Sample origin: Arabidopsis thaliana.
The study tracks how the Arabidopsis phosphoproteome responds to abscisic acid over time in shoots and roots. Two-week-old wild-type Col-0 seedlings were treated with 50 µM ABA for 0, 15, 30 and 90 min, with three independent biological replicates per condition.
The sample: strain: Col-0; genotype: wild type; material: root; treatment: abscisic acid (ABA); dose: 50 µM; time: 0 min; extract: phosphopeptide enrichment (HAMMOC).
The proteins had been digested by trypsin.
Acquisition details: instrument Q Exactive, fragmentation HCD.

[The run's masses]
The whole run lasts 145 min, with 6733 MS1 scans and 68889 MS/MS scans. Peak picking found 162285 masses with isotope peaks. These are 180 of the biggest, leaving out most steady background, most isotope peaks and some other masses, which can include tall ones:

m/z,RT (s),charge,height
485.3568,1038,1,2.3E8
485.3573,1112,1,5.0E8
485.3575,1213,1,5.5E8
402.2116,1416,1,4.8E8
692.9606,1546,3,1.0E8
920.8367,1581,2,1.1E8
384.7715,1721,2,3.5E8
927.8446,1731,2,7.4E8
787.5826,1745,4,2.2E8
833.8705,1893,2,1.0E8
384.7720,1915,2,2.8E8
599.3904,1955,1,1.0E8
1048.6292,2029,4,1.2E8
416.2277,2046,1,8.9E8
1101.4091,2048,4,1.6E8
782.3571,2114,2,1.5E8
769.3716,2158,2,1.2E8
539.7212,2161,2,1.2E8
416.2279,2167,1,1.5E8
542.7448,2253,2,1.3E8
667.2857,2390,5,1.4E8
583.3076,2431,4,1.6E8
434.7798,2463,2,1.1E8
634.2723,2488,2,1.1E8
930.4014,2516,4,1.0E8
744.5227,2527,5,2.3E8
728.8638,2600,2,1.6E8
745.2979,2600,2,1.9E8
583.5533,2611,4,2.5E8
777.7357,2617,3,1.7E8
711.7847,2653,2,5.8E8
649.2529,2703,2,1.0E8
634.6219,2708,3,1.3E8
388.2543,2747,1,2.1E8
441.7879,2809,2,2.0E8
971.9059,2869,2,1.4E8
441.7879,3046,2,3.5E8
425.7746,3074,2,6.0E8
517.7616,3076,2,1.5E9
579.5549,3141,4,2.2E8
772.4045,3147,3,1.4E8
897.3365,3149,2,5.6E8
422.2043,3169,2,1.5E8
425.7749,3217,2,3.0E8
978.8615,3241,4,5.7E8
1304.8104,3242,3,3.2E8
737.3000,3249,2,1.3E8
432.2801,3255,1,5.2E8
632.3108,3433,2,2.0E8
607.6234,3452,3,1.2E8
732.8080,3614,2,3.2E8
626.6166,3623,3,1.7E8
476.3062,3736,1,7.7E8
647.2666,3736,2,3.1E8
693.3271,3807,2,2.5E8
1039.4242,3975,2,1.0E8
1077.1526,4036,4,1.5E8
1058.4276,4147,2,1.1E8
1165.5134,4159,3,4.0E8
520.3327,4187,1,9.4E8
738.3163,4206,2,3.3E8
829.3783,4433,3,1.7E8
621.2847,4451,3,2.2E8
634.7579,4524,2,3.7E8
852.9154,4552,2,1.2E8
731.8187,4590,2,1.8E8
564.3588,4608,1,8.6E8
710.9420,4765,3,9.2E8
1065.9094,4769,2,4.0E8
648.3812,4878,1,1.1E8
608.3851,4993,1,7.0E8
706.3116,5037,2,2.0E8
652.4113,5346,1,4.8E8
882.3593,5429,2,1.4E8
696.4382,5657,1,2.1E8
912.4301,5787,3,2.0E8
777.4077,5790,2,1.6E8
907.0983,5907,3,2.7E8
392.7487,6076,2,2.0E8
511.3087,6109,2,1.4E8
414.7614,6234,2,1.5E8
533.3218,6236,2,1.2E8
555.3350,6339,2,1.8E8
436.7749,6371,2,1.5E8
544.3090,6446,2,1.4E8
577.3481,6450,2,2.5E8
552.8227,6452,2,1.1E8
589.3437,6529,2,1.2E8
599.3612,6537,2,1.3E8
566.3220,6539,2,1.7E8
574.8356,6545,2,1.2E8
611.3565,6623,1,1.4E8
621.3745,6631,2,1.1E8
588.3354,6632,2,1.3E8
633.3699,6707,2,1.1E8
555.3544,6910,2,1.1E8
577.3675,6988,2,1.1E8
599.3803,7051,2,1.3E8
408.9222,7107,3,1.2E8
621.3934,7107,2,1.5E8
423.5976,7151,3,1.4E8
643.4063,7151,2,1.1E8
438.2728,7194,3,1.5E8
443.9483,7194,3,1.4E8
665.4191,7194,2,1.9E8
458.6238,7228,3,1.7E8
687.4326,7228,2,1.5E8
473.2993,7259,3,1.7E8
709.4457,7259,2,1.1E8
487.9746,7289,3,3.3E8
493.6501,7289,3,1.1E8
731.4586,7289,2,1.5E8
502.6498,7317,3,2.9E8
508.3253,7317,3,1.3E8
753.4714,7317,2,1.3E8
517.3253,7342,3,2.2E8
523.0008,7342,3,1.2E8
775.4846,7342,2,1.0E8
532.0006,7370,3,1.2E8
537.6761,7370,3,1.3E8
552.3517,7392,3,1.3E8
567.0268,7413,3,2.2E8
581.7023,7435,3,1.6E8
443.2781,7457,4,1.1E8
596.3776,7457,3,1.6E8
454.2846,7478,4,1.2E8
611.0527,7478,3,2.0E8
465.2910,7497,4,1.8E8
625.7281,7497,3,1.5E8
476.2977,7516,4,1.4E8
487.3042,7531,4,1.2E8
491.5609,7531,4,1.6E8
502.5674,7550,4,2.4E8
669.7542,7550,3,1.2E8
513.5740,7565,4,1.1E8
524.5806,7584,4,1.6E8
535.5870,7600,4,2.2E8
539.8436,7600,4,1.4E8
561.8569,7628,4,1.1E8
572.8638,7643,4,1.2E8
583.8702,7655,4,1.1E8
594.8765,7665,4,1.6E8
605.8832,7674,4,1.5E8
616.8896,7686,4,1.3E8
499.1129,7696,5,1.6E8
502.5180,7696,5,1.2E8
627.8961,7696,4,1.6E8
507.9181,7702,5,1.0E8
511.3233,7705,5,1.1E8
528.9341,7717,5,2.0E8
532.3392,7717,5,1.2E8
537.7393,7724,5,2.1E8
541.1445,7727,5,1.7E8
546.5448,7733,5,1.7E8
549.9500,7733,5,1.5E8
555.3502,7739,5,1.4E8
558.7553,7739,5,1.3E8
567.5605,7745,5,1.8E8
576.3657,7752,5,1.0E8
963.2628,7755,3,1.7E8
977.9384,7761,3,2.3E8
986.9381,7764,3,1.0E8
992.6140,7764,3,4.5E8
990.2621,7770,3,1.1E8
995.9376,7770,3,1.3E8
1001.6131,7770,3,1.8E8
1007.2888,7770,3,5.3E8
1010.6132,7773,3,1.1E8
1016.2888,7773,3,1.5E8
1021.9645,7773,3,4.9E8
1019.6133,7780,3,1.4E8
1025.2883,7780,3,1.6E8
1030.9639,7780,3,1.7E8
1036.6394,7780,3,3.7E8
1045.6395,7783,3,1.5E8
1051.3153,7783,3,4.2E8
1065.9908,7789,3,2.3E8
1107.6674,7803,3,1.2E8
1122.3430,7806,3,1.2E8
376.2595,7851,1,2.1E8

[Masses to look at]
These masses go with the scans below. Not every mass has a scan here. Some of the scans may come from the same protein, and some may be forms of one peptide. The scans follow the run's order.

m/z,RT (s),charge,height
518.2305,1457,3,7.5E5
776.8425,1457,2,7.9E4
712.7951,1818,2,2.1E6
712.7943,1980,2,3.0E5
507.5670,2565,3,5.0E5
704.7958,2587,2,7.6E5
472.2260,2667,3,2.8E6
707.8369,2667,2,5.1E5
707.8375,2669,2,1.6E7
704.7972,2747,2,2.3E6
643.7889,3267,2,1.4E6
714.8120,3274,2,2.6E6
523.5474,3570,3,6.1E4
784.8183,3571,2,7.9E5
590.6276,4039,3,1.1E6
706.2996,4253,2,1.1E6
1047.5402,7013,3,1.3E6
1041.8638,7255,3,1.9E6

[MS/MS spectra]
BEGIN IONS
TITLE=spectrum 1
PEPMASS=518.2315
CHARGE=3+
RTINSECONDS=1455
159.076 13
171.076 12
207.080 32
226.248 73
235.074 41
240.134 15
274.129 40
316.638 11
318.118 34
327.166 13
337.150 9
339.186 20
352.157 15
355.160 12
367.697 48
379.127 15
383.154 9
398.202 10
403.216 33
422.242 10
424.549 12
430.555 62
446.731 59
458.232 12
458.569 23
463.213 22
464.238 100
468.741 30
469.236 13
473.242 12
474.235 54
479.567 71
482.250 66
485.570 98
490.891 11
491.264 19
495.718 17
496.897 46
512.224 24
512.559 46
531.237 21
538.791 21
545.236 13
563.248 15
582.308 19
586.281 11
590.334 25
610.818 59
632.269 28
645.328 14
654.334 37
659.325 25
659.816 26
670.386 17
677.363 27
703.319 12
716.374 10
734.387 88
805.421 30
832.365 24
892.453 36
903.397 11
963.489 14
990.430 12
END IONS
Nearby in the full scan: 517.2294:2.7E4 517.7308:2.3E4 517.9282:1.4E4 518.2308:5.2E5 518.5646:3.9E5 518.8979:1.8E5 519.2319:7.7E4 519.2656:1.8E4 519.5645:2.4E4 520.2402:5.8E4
Annotated peaks: internal AS = 159.076 | b_2-CH4SO = 171.076 | a_2 = 207.080 | b_2 = 235.074 | y_6-H3PO4++ = 339.186 | y_7-H3PO4++ = 367.697 | b_4 = 379.127 | y_8-H3PO4++ = 403.216 | y_3 = 422.242 | y_9-H3PO4++ = 446.731 | y_10-H3PO4++ = 482.250 | parent-H3PO4+++ = 485.570 | y_4-H3PO4 = 491.264 | y_9++ = 495.718 | parent-CH4SO+++ = 496.897 | parent-H2O+++ = 512.224 | y_10++ = 531.237 | y_11-H3PO4++ = 538.791 | b_6-H2O = 545.236 | b_6 = 563.248 | y_12-H3PO4++ = 582.308 | b_7-CH4SO = 586.281 | y_5-H3PO4 = 590.334 | y_13-H3PO4++ = 610.818 | b_7-H2O = 632.269 | y_14-H3PO4++ = 654.334 | y_6-H3PO4 = 677.363 | y_14++ = 703.319 | y_7-H3PO4 = 734.387 | y_8-H3PO4 = 805.421 | y_7 = 832.365 | y_9-H3PO4 = 892.453 | y_8 = 903.397 | y_10-H3PO4 = 963.489 | y_9 = 990.430
Match: M[+15.9949]SGSLASAGSVS[+79.9663]M[+15.9949]KK (90%) / M[+15.9949]SGSLASAGS[+79.9663]VSM[+15.9949]KK (5%)
These differ only in where the modification sits.
Source protein: Uncharacterized membrane protein At1g16860 (At1g16860, Q9FZ45)

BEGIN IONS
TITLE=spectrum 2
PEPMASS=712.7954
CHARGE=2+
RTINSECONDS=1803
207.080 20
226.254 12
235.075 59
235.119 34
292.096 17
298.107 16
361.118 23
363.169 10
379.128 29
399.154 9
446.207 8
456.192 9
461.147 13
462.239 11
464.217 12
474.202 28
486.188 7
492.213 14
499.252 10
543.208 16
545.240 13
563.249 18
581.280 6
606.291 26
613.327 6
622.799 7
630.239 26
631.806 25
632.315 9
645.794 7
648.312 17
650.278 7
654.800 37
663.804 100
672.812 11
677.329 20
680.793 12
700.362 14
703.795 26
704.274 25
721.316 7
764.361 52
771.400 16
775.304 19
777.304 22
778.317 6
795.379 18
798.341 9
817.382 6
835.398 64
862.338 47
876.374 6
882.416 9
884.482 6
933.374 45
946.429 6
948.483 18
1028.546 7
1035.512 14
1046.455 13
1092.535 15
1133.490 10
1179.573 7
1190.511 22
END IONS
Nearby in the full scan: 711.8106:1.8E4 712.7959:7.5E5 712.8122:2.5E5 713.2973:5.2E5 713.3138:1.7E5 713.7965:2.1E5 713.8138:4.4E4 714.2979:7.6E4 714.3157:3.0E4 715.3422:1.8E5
Compared with scan 1, this peptide measures about 128.10 Da lighter. The peaks in common include scan 1's b_2, b_4 and b_6. Moved by the same mass: that scan's y_7 to 704.274 (y_6 here), y_8 to 775.304 (y_7 here), y_9 to 862.338 (y_8 here).
Annotated peaks: a_2 = 207.080 | b_2 = 235.075 | b_3 = 292.096 | b_4-H2O = 361.118 | y_3-H3PO4 = 363.169 | b_4 = 379.128 | y_3 = 461.147 | y_4-H3PO4 = 462.239 | a_5 = 464.217 | b_5-H2O = 474.202 | b_5 = 492.213 | b_6-CH4SO = 499.252 | b_6-H2O = 545.240 | b_6 = 563.249 | y_6-H3PO4 = 606.291 | b_7 = 650.278 | parent-H3PO4++ = 663.804 | y_7-H3PO4 = 677.329 | parent-CH4SO++ = 680.793 | parent-H2O++ = 703.795 | y_6 = 704.274 | b_8 = 721.316 | y_8-H3PO4 = 764.361 | y_7 = 775.304 | y_8-CH4SO = 798.341 | y_9-H3PO4 = 835.398 | y_8 = 862.338 | y_9 = 933.374 | b_11-H2O = 946.429 | y_10-H3PO4 = 948.483 | y_11-H3PO4 = 1035.512 | y_10 = 1046.455 | y_12-H3PO4 = 1092.535 | y_11 = 1133.490 | y_13-H3PO4 = 1179.573 | y_12 = 1190.511
Match: M[+15.9949]SGSLASAGSVS[+79.9663]M[+15.9949]K (95%)
Source protein: Uncharacterized membrane protein At1g16860 (At1g16860, Q9FZ45)

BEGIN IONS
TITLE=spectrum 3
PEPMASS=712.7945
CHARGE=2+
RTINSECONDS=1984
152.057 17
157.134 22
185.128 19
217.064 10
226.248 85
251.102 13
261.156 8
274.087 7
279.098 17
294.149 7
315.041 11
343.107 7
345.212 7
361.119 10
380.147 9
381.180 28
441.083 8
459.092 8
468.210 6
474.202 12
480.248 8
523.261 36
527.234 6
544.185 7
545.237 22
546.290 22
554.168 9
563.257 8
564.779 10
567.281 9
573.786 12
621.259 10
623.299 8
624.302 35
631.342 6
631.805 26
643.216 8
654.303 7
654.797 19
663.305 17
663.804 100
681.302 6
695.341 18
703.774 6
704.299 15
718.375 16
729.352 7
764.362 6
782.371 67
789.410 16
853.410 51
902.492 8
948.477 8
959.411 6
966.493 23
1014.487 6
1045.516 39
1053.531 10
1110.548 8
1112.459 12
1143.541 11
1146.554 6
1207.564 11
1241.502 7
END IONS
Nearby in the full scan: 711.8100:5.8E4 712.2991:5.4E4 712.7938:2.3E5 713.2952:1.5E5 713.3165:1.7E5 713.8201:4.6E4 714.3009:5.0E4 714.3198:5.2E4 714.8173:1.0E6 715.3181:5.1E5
Annotated peaks: internal LA-CO = 157.134 | internal LA = 185.128 | b_2-H3PO4 = 217.064 | b_3-H3PO4 = 274.087 | y_2 = 294.149 | b_2 = 315.041 | b_4-H3PO4 = 361.119 | y_3 = 381.180 | b_4-H2O = 441.083 | b_4 = 459.092 | b_5-H3PO4 = 474.202 | y_4 = 480.248 | b_6-H3PO4 = 545.237 | b_5-H2O = 554.168 | y_5 = 567.281 | y_6 = 624.302 | y_7-CH4SO = 631.342 | b_6 = 643.216 | parent-H3PO4++ = 663.804 | y_7 = 695.341 | y_8-CH4SO = 718.375 | y_8-H2O = 764.362 | y_8 = 782.371 | y_9-CH4SO = 789.410 | y_9 = 853.410 | y_10-CH4SO = 902.492 | y_10-H2O = 948.477 | y_10 = 966.493 | y_11 = 1053.531 | y_12 = 1110.548
Match: M[+15.9949]S[+79.9663]GSLASAGSVSM[+15.9949]K (99%)
Source protein: Uncharacterized membrane protein At1g16860 (At1g16860, Q9FZ45)

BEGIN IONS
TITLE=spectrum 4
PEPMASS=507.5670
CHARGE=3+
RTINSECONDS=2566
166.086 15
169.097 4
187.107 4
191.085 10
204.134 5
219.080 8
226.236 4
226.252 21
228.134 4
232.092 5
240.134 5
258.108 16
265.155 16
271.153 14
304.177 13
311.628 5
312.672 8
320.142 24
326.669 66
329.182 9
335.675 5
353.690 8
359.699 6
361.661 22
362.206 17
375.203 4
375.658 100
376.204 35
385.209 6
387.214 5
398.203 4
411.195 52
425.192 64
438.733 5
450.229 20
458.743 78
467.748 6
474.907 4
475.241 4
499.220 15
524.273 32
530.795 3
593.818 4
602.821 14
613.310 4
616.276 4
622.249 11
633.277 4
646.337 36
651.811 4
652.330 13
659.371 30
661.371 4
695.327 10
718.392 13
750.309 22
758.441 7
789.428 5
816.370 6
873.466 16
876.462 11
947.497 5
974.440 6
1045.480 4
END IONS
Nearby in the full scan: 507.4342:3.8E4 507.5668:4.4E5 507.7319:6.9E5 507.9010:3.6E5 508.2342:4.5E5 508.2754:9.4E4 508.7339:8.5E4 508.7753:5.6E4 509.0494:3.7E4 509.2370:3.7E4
Annotated peaks: a_2 = 191.085 | b_2 = 219.080 | y_7-H3PO4++ = 359.699 | y_9-H3PO4++ = 438.733 | parent-H3PO4+++ = 474.907 | parent-H3PO4+++ isotope = 475.241 | y_11-H3PO4++ = 530.795 | y_13-H3PO4++ = 602.821 | b_7-H2O = 616.276 | y_14-H3PO4++ = 646.337 | y_13++ = 651.811 | y_6-H3PO4 = 661.371 | y_14++ = 695.327 | y_7-H3PO4 = 718.392 | y_8-H3PO4 = 789.428 | y_7 = 816.370 | y_9-H3PO4 = 876.462 | y_10-H3PO4 = 947.497 | y_9 = 974.440 | y_10 = 1045.480
Match: MSGSLASAGSVS[+79.9663]MKK (60%) / MSGSLASAGS[+79.9663]VSMKK (35%)
These differ only in where the modification sits.
Source protein: Uncharacterized membrane protein At1g16860 (At1g16860, Q9FZ45)

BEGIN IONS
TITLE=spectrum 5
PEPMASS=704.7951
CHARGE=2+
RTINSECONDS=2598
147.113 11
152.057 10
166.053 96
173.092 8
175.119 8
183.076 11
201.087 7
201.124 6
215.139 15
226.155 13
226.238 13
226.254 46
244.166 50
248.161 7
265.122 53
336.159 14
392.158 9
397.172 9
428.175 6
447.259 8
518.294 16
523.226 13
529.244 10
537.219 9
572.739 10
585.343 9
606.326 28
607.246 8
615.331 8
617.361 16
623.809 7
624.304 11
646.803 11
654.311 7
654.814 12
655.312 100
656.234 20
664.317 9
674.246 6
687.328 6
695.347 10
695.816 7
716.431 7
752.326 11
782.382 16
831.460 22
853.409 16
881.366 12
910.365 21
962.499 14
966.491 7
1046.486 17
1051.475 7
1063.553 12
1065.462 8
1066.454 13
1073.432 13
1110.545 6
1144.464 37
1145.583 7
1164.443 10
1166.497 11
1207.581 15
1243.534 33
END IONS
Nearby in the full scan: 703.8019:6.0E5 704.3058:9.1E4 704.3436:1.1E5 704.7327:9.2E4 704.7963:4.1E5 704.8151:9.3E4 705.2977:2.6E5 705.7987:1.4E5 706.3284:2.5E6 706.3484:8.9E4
Compared with scan 3, the neutral mass is about 16.00 Da lighter. Shared peaks include scan 3's y_6, y_7, y_8, y_9, y_10 and y_12.
Annotated peaks: y_1 = 147.113 | b_6-H3PO4 = 529.244 | y_6 = 624.304 | y_7 = 695.347 | y_8 = 782.382 | y_9 = 853.409 | y_10 = 966.491 | y_12 = 1110.545
Match: MS[+79.9663]GSLASAGSVSM[+15.9949]K (70%) / MSGS[+79.9663]LASAGSVSM[+15.9949]K (20%)
These differ only in where the modification sits.
Source protein: Uncharacterized membrane protein At1g16860 (At1g16860, Q9FZ45)
Likely co-fragmented peptide: EAGSTMDVVAAQTK, 2+, precursor 704.34. Ions: b_2 = 201.087 | y_2 = 248.161 | y_4 = 447.259 | y_5 = 518.294 | y_6 = 617.361 | y_7 = 716.431 | y_8 = 831.460 | y_9 = 962.499 | y_10 = 1063.553

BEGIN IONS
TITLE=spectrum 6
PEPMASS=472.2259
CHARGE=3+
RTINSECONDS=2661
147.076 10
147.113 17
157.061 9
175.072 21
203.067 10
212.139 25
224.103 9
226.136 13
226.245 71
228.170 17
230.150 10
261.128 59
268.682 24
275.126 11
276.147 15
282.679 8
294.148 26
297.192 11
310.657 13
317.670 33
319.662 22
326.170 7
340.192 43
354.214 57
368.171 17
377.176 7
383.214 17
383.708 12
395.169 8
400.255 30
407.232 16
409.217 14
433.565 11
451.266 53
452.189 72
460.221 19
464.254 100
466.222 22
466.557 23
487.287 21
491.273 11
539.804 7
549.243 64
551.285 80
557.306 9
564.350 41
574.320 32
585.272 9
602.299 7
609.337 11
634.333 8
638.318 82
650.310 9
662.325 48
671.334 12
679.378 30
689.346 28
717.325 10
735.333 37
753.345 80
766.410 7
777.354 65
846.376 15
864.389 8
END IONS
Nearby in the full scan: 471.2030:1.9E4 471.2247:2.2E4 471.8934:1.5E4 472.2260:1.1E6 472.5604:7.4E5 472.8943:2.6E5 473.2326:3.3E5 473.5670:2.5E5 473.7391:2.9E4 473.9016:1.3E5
Annotated peaks: internal SS-CO = 147.076 | y_1 = 147.113 | internal SS-H2O = 157.061 | internal SS = 175.072 | internal DS = 203.067 | b_5-H3PO4++ = 226.136 | b_2 = 228.170 | y_2-CH4SO = 230.150 | internal LM[+15.9949] = 261.128 | b_5++ = 275.126 | y_5++ = 276.147 | b_6-H3PO4++ = 282.679 | y_2 = 294.148 | b_3-H3PO4 = 297.192 | y_6-H2O++ = 310.657 | y_6++ = 319.662 | internal PLD = 326.170 | b_7-H3PO4++ = 340.192 | b_4-H3PO4 = 354.214 | y_7-H2O++ = 368.171 | y_7++ = 377.176 | b_8-H3PO4++ = 383.708 | b_3 = 395.169 | y_4-CH4SO = 400.255 | y_3 = 407.232 | b_5-H3PO4 = 451.266 | b_4 = 452.189 | y_4 = 464.254 | parent-H2O+++ = 466.222 | parent-H2O+++ isotope = 466.557 | y_5-CH4SO = 487.287 | b_5 = 549.243 | y_5 = 551.285 | b_6-H3PO4 = 564.350 | y_6-CH4SO = 574.320 | a_6 = 634.333 | y_6 = 638.318 | b_6 = 662.325 | b_7-H3PO4 = 679.378 | y_7-CH4SO = 689.346 | y_7-H2O = 735.333 | y_7 = 753.345 | b_8-H3PO4 = 766.410 | b_7 = 777.354 | b_8-H2O = 846.376 | b_8 = 864.389
Match: KVS[+79.9663]GPLDSSGLM[+15.9949]K (99%)
Source protein: Uncharacterized membrane protein At1g16860 (At1g16860, Q9FZ45)

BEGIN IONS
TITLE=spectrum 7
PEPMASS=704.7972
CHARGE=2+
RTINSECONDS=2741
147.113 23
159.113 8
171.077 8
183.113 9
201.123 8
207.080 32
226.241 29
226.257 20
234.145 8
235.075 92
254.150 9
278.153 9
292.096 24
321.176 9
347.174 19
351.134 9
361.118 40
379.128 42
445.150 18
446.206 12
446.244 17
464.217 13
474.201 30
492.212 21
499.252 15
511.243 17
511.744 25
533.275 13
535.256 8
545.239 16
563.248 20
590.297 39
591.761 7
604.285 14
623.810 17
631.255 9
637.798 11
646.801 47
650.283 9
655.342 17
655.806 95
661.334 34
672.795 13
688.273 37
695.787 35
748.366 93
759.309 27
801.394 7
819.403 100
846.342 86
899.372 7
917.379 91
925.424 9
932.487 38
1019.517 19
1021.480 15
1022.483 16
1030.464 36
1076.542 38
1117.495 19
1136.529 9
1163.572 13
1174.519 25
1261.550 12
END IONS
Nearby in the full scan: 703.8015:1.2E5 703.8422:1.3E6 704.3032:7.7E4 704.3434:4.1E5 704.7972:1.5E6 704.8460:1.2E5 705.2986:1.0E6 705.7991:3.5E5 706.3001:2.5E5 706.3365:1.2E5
Relative to scan 2, the neutral mass is about 16.00 Da lighter. Shared peaks include scan 2's b_2, b_3, b_4, b_5, b_6 and b_7. Moved by the same mass: that scan's y_3 to 445.150, y_6 to 688.273, y_7 to 759.309, y_8 to 846.342, y_9 to 917.379.
Annotated peaks: y_1 = 147.113 | b_2-CH4SO = 171.077 | internal SL-H2O = 183.113 | internal SL = 201.123 | a_2 = 207.080 | b_2 = 235.075 | y_2 = 278.153 | b_3 = 292.096 | y_3-H3PO4 = 347.174 | a_4 = 351.134 | b_4-H2O = 361.118 | b_4 = 379.128 | y_3 = 445.150 | y_4-H3PO4 = 446.244 | a_5 = 464.217 | b_5-H2O = 474.201 | b_5 = 492.212 | b_6-CH4SO = 499.252 | y_5-H3PO4 = 533.275 | a_6 = 535.256 | b_6-H2O = 545.239 | b_6 = 563.248 | y_6-H3PO4 = 590.297 | y_5 = 631.255 | b_7 = 650.283 | parent-H3PO4++ = 655.806 | y_7-H3PO4 = 661.334 | parent-CH4SO++ = 672.795 | y_6 = 688.273 | parent-H2O++ = 695.787 | y_8-H3PO4 = 748.366 | y_7 = 759.309 | y_9-H3PO4 = 819.403 | y_8 = 846.342 | y_9-H2O = 899.372 | y_9 = 917.379 | y_10-H3PO4 = 932.487 | y_11-H3PO4 = 1019.517 | y_10 = 1030.464 | y_12-H3PO4 = 1076.542 | y_11 = 1117.495 | y_13-H3PO4 = 1163.572 | y_12 = 1174.519 | y_13 = 1261.550
Match: M[+15.9949]SGSLASAGSVS[+79.9663]MK (99%)
Source protein: Uncharacterized membrane protein At1g16860 (At1g16860, Q9FZ45)

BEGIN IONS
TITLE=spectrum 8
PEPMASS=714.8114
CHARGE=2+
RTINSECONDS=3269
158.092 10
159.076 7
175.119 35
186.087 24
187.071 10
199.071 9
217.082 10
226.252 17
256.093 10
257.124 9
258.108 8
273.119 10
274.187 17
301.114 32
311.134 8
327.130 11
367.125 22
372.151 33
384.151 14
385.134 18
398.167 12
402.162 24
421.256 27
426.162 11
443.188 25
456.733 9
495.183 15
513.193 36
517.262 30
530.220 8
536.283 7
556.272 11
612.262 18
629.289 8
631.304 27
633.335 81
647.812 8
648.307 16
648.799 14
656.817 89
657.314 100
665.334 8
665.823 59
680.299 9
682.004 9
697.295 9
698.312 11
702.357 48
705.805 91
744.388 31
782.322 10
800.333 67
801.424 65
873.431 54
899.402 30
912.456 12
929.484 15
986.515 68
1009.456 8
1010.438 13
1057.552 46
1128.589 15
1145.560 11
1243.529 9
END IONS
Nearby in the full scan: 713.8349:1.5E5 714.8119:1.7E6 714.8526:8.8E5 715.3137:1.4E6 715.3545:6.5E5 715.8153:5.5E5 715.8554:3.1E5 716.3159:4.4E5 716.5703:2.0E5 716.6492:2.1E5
Annotated peaks: a_2 = 158.092 | y_1 = 175.119 | b_2 = 186.087 | internal SE-H2O = 199.071 | internal SE = 217.082 | b_3-NH3 = 256.093 | internal EQ = 258.108 | b_3 = 273.119 | y_2 = 274.187 | b_4-H2O = 384.151 | b_4-NH3 = 385.134 | b_4 = 402.162 | y_3 = 421.256 | b_5-NH3 = 513.193 | b_5 = 530.220 | y_4 = 536.283 | b_6-NH3 = 612.262 | b_6 = 629.289 | y_5 = 633.335 | parent-H3PO4++ = 665.823 | b_7-H3PO4 = 698.312 | y_6-H3PO4 = 702.357 | parent-H2O++ = 705.805 | y_6-H2O = 782.322 | y_6 = 800.333 | y_7-H3PO4 = 801.424 | y_7 = 899.402 | y_8-H3PO4 = 929.484 | y_8-H2O = 1009.456 | y_8-NH3 = 1010.438 | y_10-H3PO4 = 1145.560 | y_10 = 1243.529
Match: QGSEQVS[+79.9663]PDFVR (99%)
Source protein: Uncharacterized membrane protein At1g16860 (At1g16860, Q9FZ45)
Likely co-fragmented peptide: DANAALEINPDSAK, 2+, precursor 714.85. Ions: b_2 = 187.071 | b_3 = 301.114 | b_4 = 372.151 | b_5 = 443.188 | y_5 = 517.262 | b_6 = 556.272 | y_6 = 631.304 | y_7 = 744.388 | y_8 = 873.431 | y_9 = 986.515 | y_10 = 1057.552 | y_11 = 1128.589

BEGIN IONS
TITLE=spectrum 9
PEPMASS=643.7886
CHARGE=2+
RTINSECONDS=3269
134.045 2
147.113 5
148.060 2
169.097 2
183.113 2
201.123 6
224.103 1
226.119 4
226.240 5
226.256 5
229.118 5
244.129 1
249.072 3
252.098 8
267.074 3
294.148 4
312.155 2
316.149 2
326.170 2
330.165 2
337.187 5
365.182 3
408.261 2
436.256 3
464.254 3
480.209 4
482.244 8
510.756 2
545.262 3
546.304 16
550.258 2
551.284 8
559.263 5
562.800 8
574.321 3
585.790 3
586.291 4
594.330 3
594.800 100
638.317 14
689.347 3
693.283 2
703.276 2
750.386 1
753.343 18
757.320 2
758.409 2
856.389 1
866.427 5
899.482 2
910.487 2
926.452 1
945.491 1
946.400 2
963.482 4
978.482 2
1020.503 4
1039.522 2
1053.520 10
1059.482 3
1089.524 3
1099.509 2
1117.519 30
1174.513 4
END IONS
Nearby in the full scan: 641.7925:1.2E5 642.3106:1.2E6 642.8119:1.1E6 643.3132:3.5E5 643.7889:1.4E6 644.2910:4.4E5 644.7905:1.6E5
Relative to scan 6, this peptide measures about 128.09 Da lighter. Shared peaks include that scan's y_1, y_2, y_4, y_5, y_6 and y_7. Shifted by that mass: scan 6's b_3 to 267.074 (b_2 here).
Annotated peaks: y_1 = 147.113 | b_2-H3PO4 = 169.097 | internal LD-CO = 201.123 | b_3-H3PO4 = 226.119 | internal LD = 229.118 | b_2 = 267.074 | y_2 = 294.148 | internal LDS = 316.149 | internal PLD = 326.170 | b_5-H3PO4 = 436.256 | y_4 = 464.254 | y_9++ = 482.244 | y_10++ = 510.756 | y_11-H3PO4++ = 545.262 | y_5 = 551.284 | y_6-CH4SO = 574.321 | parent-H3PO4++ = 594.800 | y_6 = 638.317 | y_7-CH4SO = 689.347 | y_7 = 753.343 | y_8 = 866.427 | y_9-CH4SO = 899.482 | y_9 = 963.482 | y_10 = 1020.503 | y_11-H3PO4 = 1089.524
Match: VS[+79.9663]GPLDSSGLM[+15.9949]K (99%)
Source protein: Uncharacterized membrane protein At1g16860 (At1g16860, Q9FZ45)

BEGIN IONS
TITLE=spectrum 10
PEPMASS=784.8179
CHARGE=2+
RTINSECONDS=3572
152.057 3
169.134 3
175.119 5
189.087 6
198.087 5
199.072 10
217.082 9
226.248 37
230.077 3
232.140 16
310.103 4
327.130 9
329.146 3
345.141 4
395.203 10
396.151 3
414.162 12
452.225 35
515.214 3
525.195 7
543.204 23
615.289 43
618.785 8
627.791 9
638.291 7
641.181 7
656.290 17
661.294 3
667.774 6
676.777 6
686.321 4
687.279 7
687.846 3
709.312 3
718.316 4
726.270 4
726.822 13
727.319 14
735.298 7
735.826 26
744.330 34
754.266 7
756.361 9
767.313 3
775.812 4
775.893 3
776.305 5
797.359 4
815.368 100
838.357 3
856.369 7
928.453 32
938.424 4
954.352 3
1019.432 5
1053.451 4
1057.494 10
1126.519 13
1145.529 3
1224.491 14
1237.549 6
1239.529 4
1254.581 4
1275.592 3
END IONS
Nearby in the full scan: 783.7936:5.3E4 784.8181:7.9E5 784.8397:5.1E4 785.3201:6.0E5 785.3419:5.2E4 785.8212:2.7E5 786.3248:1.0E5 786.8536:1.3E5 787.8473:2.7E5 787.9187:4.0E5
Annotated peaks: y_1 = 175.119 | a_2 = 189.087 | b_2-H2O = 199.072 | b_2 = 217.082 | y_2 = 232.140 | b_3-H2O = 327.130 | b_3 = 345.141 | y_3 = 395.203 | b_4-H3PO4 = 414.162 | y_4 = 452.225 | b_5-H3PO4 = 543.204 | y_5 = 615.289 | y_11-H3PO4++ = 627.791 | b_5 = 641.181 | b_6-H3PO4 = 656.290 | y_11-H2O++ = 667.774 | y_11++ = 676.777 | a_6 = 726.270 | b_7-H3PO4 = 727.319 | parent-H3PO4++ = 735.826 | y_6 = 744.330 | b_6 = 754.266 | parent-H2O++ = 775.812 | parent-NH3++ = 776.305 | y_7-H2O = 797.359 | y_7 = 815.368 | b_8-H3PO4 = 856.369 | y_8 = 928.453 | b_8 = 954.352 | b_9-H3PO4 = 1019.432 | y_9 = 1057.494 | y_10-H3PO4 = 1126.519 | y_10 = 1224.491 | y_11-H3PO4 = 1254.581
Match: DTQS[+79.9663]EIAEYGYGR (99%)
Source protein: LOW protein: UPF0503-like protein, putative (DUF740) (OPL2, F4IRZ1)
Likely co-fragmented peptide: GGDVWDDGGAYDNVK, 2+, precursor 784.34. Ions: b_3 = 230.077 | b_4 = 329.146 | y_9 = 938.424 | y_10 = 1053.451 | y_11 = 1239.529

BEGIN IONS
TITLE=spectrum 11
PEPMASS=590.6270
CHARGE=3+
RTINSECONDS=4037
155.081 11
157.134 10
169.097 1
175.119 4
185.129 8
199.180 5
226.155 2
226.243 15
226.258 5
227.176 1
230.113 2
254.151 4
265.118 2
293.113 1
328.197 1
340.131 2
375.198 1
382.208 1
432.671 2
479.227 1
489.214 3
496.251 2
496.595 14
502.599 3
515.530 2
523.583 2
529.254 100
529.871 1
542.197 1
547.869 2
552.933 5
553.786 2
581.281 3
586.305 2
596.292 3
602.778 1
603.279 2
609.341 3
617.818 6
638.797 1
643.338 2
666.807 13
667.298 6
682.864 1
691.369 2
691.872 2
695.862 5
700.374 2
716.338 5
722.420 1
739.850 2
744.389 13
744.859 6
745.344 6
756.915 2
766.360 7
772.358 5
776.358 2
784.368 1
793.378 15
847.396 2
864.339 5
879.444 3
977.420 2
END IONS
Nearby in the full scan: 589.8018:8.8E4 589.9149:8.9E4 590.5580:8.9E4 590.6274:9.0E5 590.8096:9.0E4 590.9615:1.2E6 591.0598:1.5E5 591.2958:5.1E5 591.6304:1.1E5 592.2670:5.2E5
Annotated peaks: a_2 = 157.134 | y_1 = 175.119 | b_2 = 185.129 | internal PGV = 254.151 | y_5++ = 340.131 | y_3 = 375.198 | internal PGVGA = 382.208 | y_7++ = 432.671 | y_8++ = 489.214 | internal PGVGAN = 496.251 | y_15+++ = 529.254 | y_4 = 542.197 | y_16+++ = 552.933 | y_10-H3PO4++ = 553.786 | y_5-H3PO4 = 581.281 | y_10++ = 602.778 | y_10++ isotope = 603.279 | y_12-H3PO4++ = 617.818 | y_12++ = 666.807 | y_14-H3PO4++ = 695.862 | y_13++ = 716.338 | y_15-H3PO4++ = 744.389 | y_14++ = 744.859 | y_7-H3PO4 = 766.360 | y_15-H2O++ = 784.368 | y_15++ = 793.378 | y_7 = 864.339 | y_8-H3PO4 = 879.444 | y_8 = 977.420
Match: IAPGVGANLLGQHS[+79.9663]AER (99%)
Source protein: Splicing factor 3B subunit 4 (Q8LAF1)

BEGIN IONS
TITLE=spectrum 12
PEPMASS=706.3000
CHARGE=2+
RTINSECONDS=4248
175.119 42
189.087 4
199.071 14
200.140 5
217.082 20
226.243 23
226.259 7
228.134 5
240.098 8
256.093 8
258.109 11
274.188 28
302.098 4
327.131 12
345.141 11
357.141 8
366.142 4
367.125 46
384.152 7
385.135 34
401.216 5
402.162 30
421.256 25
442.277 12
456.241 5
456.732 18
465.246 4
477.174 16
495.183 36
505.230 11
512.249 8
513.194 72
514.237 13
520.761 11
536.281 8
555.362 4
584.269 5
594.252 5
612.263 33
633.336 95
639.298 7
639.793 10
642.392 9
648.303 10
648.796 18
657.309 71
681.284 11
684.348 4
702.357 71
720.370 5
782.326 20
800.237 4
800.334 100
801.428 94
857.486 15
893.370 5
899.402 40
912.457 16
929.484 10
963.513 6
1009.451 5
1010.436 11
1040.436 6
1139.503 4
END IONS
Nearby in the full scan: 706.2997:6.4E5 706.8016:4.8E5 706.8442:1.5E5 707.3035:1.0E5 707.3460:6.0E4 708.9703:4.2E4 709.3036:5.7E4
Against scan 8, this peptide measures about 17.02 Da lighter. Recurring here: scan 8's y_1, y_2, y_3, y_4, y_5, y_6 and y_7. Shifted by that mass: scan 8's b_3 to 256.093, b_4 to 385.135, b_5 to 513.194, b_6 to 612.263.
Annotated peaks: y_1 = 175.119 | internal SE-CO = 189.087 | internal SE-H2O = 199.071 | internal QV-CO = 200.140 | internal SE = 217.082 | internal QV = 228.134 | internal EQ-H2O = 240.098 | b_3 = 256.093 | internal EQ = 258.109 | y_2 = 274.188 | internal SEQ-H2O = 327.131 | internal SEQ = 345.141 | a_4 = 357.141 | b_4-H2O = 367.125 | b_4 = 385.135 | y_7-H3PO4++ = 401.216 | internal GSEQ = 402.162 | y_3 = 421.256 | y_8-H3PO4++ = 465.246 | b_5-H2O = 495.183 | y_8-H2O++ = 505.230 | b_5 = 513.194 | y_8++ = 514.237 | y_4 = 536.281 | a_6 = 584.269 | b_6-H2O = 594.252 | b_6 = 612.263 | y_5 = 633.336 | parent-H3PO4++ = 657.309 | b_7-H3PO4 = 681.284 | y_6-H3PO4 = 702.357 | y_6-H2O = 782.326 | y_6 = 800.334 | y_7-H3PO4 = 801.428 | b_9-H3PO4 = 893.370 | y_7 = 899.402 | y_8-H3PO4 = 929.484 | y_8-H2O = 1009.451 | y_8-NH3 = 1010.436 | b_10-H3PO4 = 1040.436 | b_11-H3PO4 = 1139.503
Match: [-17.0265]-QGSEQVS[+79.9663]PDFVR (99%)
Source protein: Uncharacterized membrane protein At1g16860 (At1g16860, Q9FZ45)

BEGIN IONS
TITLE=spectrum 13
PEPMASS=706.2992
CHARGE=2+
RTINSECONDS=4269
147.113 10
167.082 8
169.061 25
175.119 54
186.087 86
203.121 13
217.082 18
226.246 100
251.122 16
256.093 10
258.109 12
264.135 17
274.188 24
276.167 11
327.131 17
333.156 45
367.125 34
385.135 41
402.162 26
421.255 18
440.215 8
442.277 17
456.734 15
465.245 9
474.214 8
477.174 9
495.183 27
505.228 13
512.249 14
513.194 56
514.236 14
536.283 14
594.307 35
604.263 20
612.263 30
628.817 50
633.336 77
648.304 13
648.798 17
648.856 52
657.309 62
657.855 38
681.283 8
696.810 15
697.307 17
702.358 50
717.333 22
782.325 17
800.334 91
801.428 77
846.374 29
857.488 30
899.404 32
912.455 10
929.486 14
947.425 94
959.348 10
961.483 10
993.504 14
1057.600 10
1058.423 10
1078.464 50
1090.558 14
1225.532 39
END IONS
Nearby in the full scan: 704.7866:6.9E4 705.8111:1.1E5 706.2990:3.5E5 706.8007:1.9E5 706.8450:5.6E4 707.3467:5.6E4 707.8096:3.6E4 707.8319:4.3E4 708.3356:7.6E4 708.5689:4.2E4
Same precursor as scan 12 and at about the same time. Recurring here: that scan's y_1, y_2, y_3, y_4, y_5, y_6, y_7 and y_8++.
Annotated peaks: b_2 = 169.061 | y_1 = 175.119 | internal SE = 217.082 | b_3 = 256.093 | internal EQ = 258.109 | y_2 = 274.188 | b_4-H2O = 367.125 | b_4 = 385.135 | internal GSEQ = 402.162 | y_3 = 421.255 | y_8-H3PO4++ = 465.245 | b_5-H2O = 495.183 | y_8-H2O++ = 505.228 | b_5 = 513.194 | y_8++ = 514.236 | y_4 = 536.283 | b_6 = 612.263 | y_5 = 633.336 | parent-H3PO4++ = 657.309 | b_7-H3PO4 = 681.283 | y_6-H3PO4 = 702.358 | y_6-H2O = 782.325 | y_6 = 800.334 | y_7-H3PO4 = 801.428 | y_7 = 899.404 | y_8-H3PO4 = 929.486 | y_10-H2O = 1225.532
Match: [-17.0265]-QGSEQVS[+79.9663]PDFVR (99%)
Source protein: Uncharacterized membrane protein At1g16860 (At1g16860, Q9FZ45)

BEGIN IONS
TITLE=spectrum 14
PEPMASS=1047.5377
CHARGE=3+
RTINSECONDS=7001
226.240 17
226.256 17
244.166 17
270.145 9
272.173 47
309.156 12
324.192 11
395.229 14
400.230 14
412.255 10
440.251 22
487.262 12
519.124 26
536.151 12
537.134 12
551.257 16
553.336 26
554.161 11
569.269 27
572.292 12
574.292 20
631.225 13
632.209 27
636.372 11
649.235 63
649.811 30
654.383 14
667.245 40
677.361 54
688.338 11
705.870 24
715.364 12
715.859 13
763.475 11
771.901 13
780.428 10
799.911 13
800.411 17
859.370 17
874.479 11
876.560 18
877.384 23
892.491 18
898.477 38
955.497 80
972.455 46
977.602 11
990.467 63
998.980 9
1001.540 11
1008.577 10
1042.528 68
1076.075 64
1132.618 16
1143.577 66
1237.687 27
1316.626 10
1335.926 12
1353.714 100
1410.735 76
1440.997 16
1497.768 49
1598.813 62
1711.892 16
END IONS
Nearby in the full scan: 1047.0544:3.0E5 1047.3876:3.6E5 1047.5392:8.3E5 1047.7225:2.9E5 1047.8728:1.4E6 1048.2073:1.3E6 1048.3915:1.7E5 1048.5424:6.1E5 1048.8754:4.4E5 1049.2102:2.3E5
Annotated peaks: internal PAT = 270.145 | y_2 = 272.173 | y_4 = 400.230 | internal PATGL = 440.251 | y_5 = 487.262 | b_5-H2O = 536.151 | b_5-NH3 = 537.134 | internal PATGLI = 553.336 | b_5 = 554.161 | b_6-H3PO4 = 569.269 | y_12++ = 572.292 | y_6 = 574.292 | b_6-H2O = 649.235 | b_6 = 667.245 | y_14++ = 677.361 | y_7 = 688.338 | y_15++ = 705.870 | y_17++ = 799.911 | y_17++ isotope = 800.411 | b_8-H2O = 859.370 | b_8 = 877.384 | b_9-H3PO4 = 892.491 | y_9 = 898.477 | y_10 = 955.497 | b_9-H2O = 972.455 | b_9 = 990.467 | y_11 = 1042.528 | y_23++ = 1076.075 | y_24++ = 1132.618 | y_12 = 1143.577 | y_26++ = 1237.687 | b_13 = 1316.626 | y_14 = 1353.714 | y_15 = 1410.735 | y_16 = 1497.768 | y_17 = 1598.813 | y_18 = 1711.892
Match: QNS[+79.9663]GSIPILPATGLITSGPITSGPLNSSGAPR (98%)
Source protein: Uncharacterized membrane protein At1g16860 (At1g16860, Q9FZ45)

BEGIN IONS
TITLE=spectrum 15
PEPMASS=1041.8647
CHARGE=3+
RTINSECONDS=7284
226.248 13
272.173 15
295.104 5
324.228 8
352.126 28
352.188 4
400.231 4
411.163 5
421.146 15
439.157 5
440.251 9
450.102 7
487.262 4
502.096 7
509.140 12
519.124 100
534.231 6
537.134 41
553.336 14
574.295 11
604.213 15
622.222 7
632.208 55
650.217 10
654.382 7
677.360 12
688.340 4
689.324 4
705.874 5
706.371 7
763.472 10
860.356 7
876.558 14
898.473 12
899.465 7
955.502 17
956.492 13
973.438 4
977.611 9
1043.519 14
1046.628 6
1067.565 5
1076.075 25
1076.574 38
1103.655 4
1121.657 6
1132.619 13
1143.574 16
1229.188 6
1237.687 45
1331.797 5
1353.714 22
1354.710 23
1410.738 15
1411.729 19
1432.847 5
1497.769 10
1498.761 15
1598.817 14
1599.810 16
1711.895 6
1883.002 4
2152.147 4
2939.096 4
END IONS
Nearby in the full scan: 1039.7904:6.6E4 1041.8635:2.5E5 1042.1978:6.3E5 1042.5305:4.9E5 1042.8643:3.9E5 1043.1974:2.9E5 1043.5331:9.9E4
Relative to scan 14, the neutral mass is about 17.02 Da lighter. The peaks in common include scan 14's y_15, y_15++, y_16, y_17, y_18, y_23++, y_24++ and y_26++. Moved by the same mass: that scan's b_5 to 537.134, b_6 to 650.217, b_8 to 860.356, b_9 to 973.438.
Annotated peaks: y_2 = 272.173 | b_3-H3PO4 = 295.104 | internal IPI = 324.228 | b_4-H3PO4 = 352.126 | y_4 = 400.231 | b_5-H3PO4 = 439.157 | internal PATGL = 440.251 | b_4 = 450.102 | y_5 = 487.262 | a_5 = 509.140 | b_5-H2O = 519.124 | b_5 = 537.134 | internal PATGLI = 553.336 | y_6 = 574.295 | a_6 = 622.222 | b_6-H2O = 632.208 | b_6 = 650.217 | y_14++ = 677.360 | y_7 = 688.340 | y_15++ = 705.874 | y_15++ isotope = 706.371 | b_8 = 860.356 | y_9 = 898.473 | y_10 = 955.502 | b_9 = 973.438 | y_23-NH3++ = 1067.565 | y_23++ = 1076.075 | y_23++ isotope = 1076.574 | y_24++ = 1132.619 | y_12 = 1143.574 | y_26++ = 1237.687 | y_14 = 1353.714 | y_14 isotope = 1354.710 | y_15 = 1410.738 | y_15 isotope = 1411.729 | y_16 = 1497.769 | y_16 isotope = 1498.761 | y_17 = 1598.817 | y_17 isotope = 1599.810 | y_18 = 1711.895
Match: [-17.0265]-QNS[+79.9663]GSIPILPATGLITSGPITSGPLNSSGAPR (99%)
Source protein: Uncharacterized membrane protein At1g16860 (At1g16860, Q9FZ45)

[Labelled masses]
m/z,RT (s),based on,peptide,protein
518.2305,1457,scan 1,M[+15.9949]SGSLASAGSVS[+79.9663]M[+15.9949]KK (site uncertain),At1g16860
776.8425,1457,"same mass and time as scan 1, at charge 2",M[+15.9949]SGSLASAGSVS[+79.9663]M[+15.9949]KK (site uncertain),At1g16860
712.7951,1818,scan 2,M[+15.9949]SGSLASAGSVS[+79.9663]M[+15.9949]K,At1g16860
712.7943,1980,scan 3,M[+15.9949]S[+79.9663]GSLASAGSVSM[+15.9949]K,At1g16860
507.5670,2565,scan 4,MSGSLASAGSVS[+79.9663]MKK (site uncertain),At1g16860
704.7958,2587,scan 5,MS[+79.9663]GSLASAGSVSM[+15.9949]K (site uncertain),At1g16860
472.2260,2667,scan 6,KVS[+79.9663]GPLDSSGLM[+15.9949]K,At1g16860
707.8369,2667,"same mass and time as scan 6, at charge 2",KVS[+79.9663]GPLDSSGLM[+15.9949]K,At1g16860
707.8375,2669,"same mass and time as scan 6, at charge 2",KVS[+79.9663]GPLDSSGLM[+15.9949]K,At1g16860
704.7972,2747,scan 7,M[+15.9949]SGSLASAGSVS[+79.9663]MK,At1g16860
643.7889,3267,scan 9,VS[+79.9663]GPLDSSGLM[+15.9949]K,At1g16860
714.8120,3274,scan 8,QGSEQVS[+79.9663]PDFVR,At1g16860
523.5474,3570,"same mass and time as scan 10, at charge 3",DTQS[+79.9663]EIAEYGYGR,OPL2
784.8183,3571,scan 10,DTQS[+79.9663]EIAEYGYGR,OPL2
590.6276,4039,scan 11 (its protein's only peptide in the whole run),IAPGVGANLLGQHS[+79.9663]AER,Splicing factor 3B subunit 4 (Q8LAF1) (rests on one peptide)
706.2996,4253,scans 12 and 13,[-17.0265]-QGSEQVS[+79.9663]PDFVR,At1g16860
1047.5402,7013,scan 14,QNS[+79.9663]GSIPILPATGLITSGPITSGPLNSSGAPR,At1g16860
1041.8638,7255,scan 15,[-17.0265]-QNS[+79.9663]GSIPILPATGLITSGPITSGPLNSSGAPR,At1g16860

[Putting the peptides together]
- Scans 1, 2, 3, 4, 5, 6, 7, 8, 9, 12, 13, 14 and 15: 6 peptides of Uncharacterized membrane protein At1g16860 (At1g16860, Q9FZ45). These scans cover residues 94-108, 135-179 and 381-392 of its 474 residues.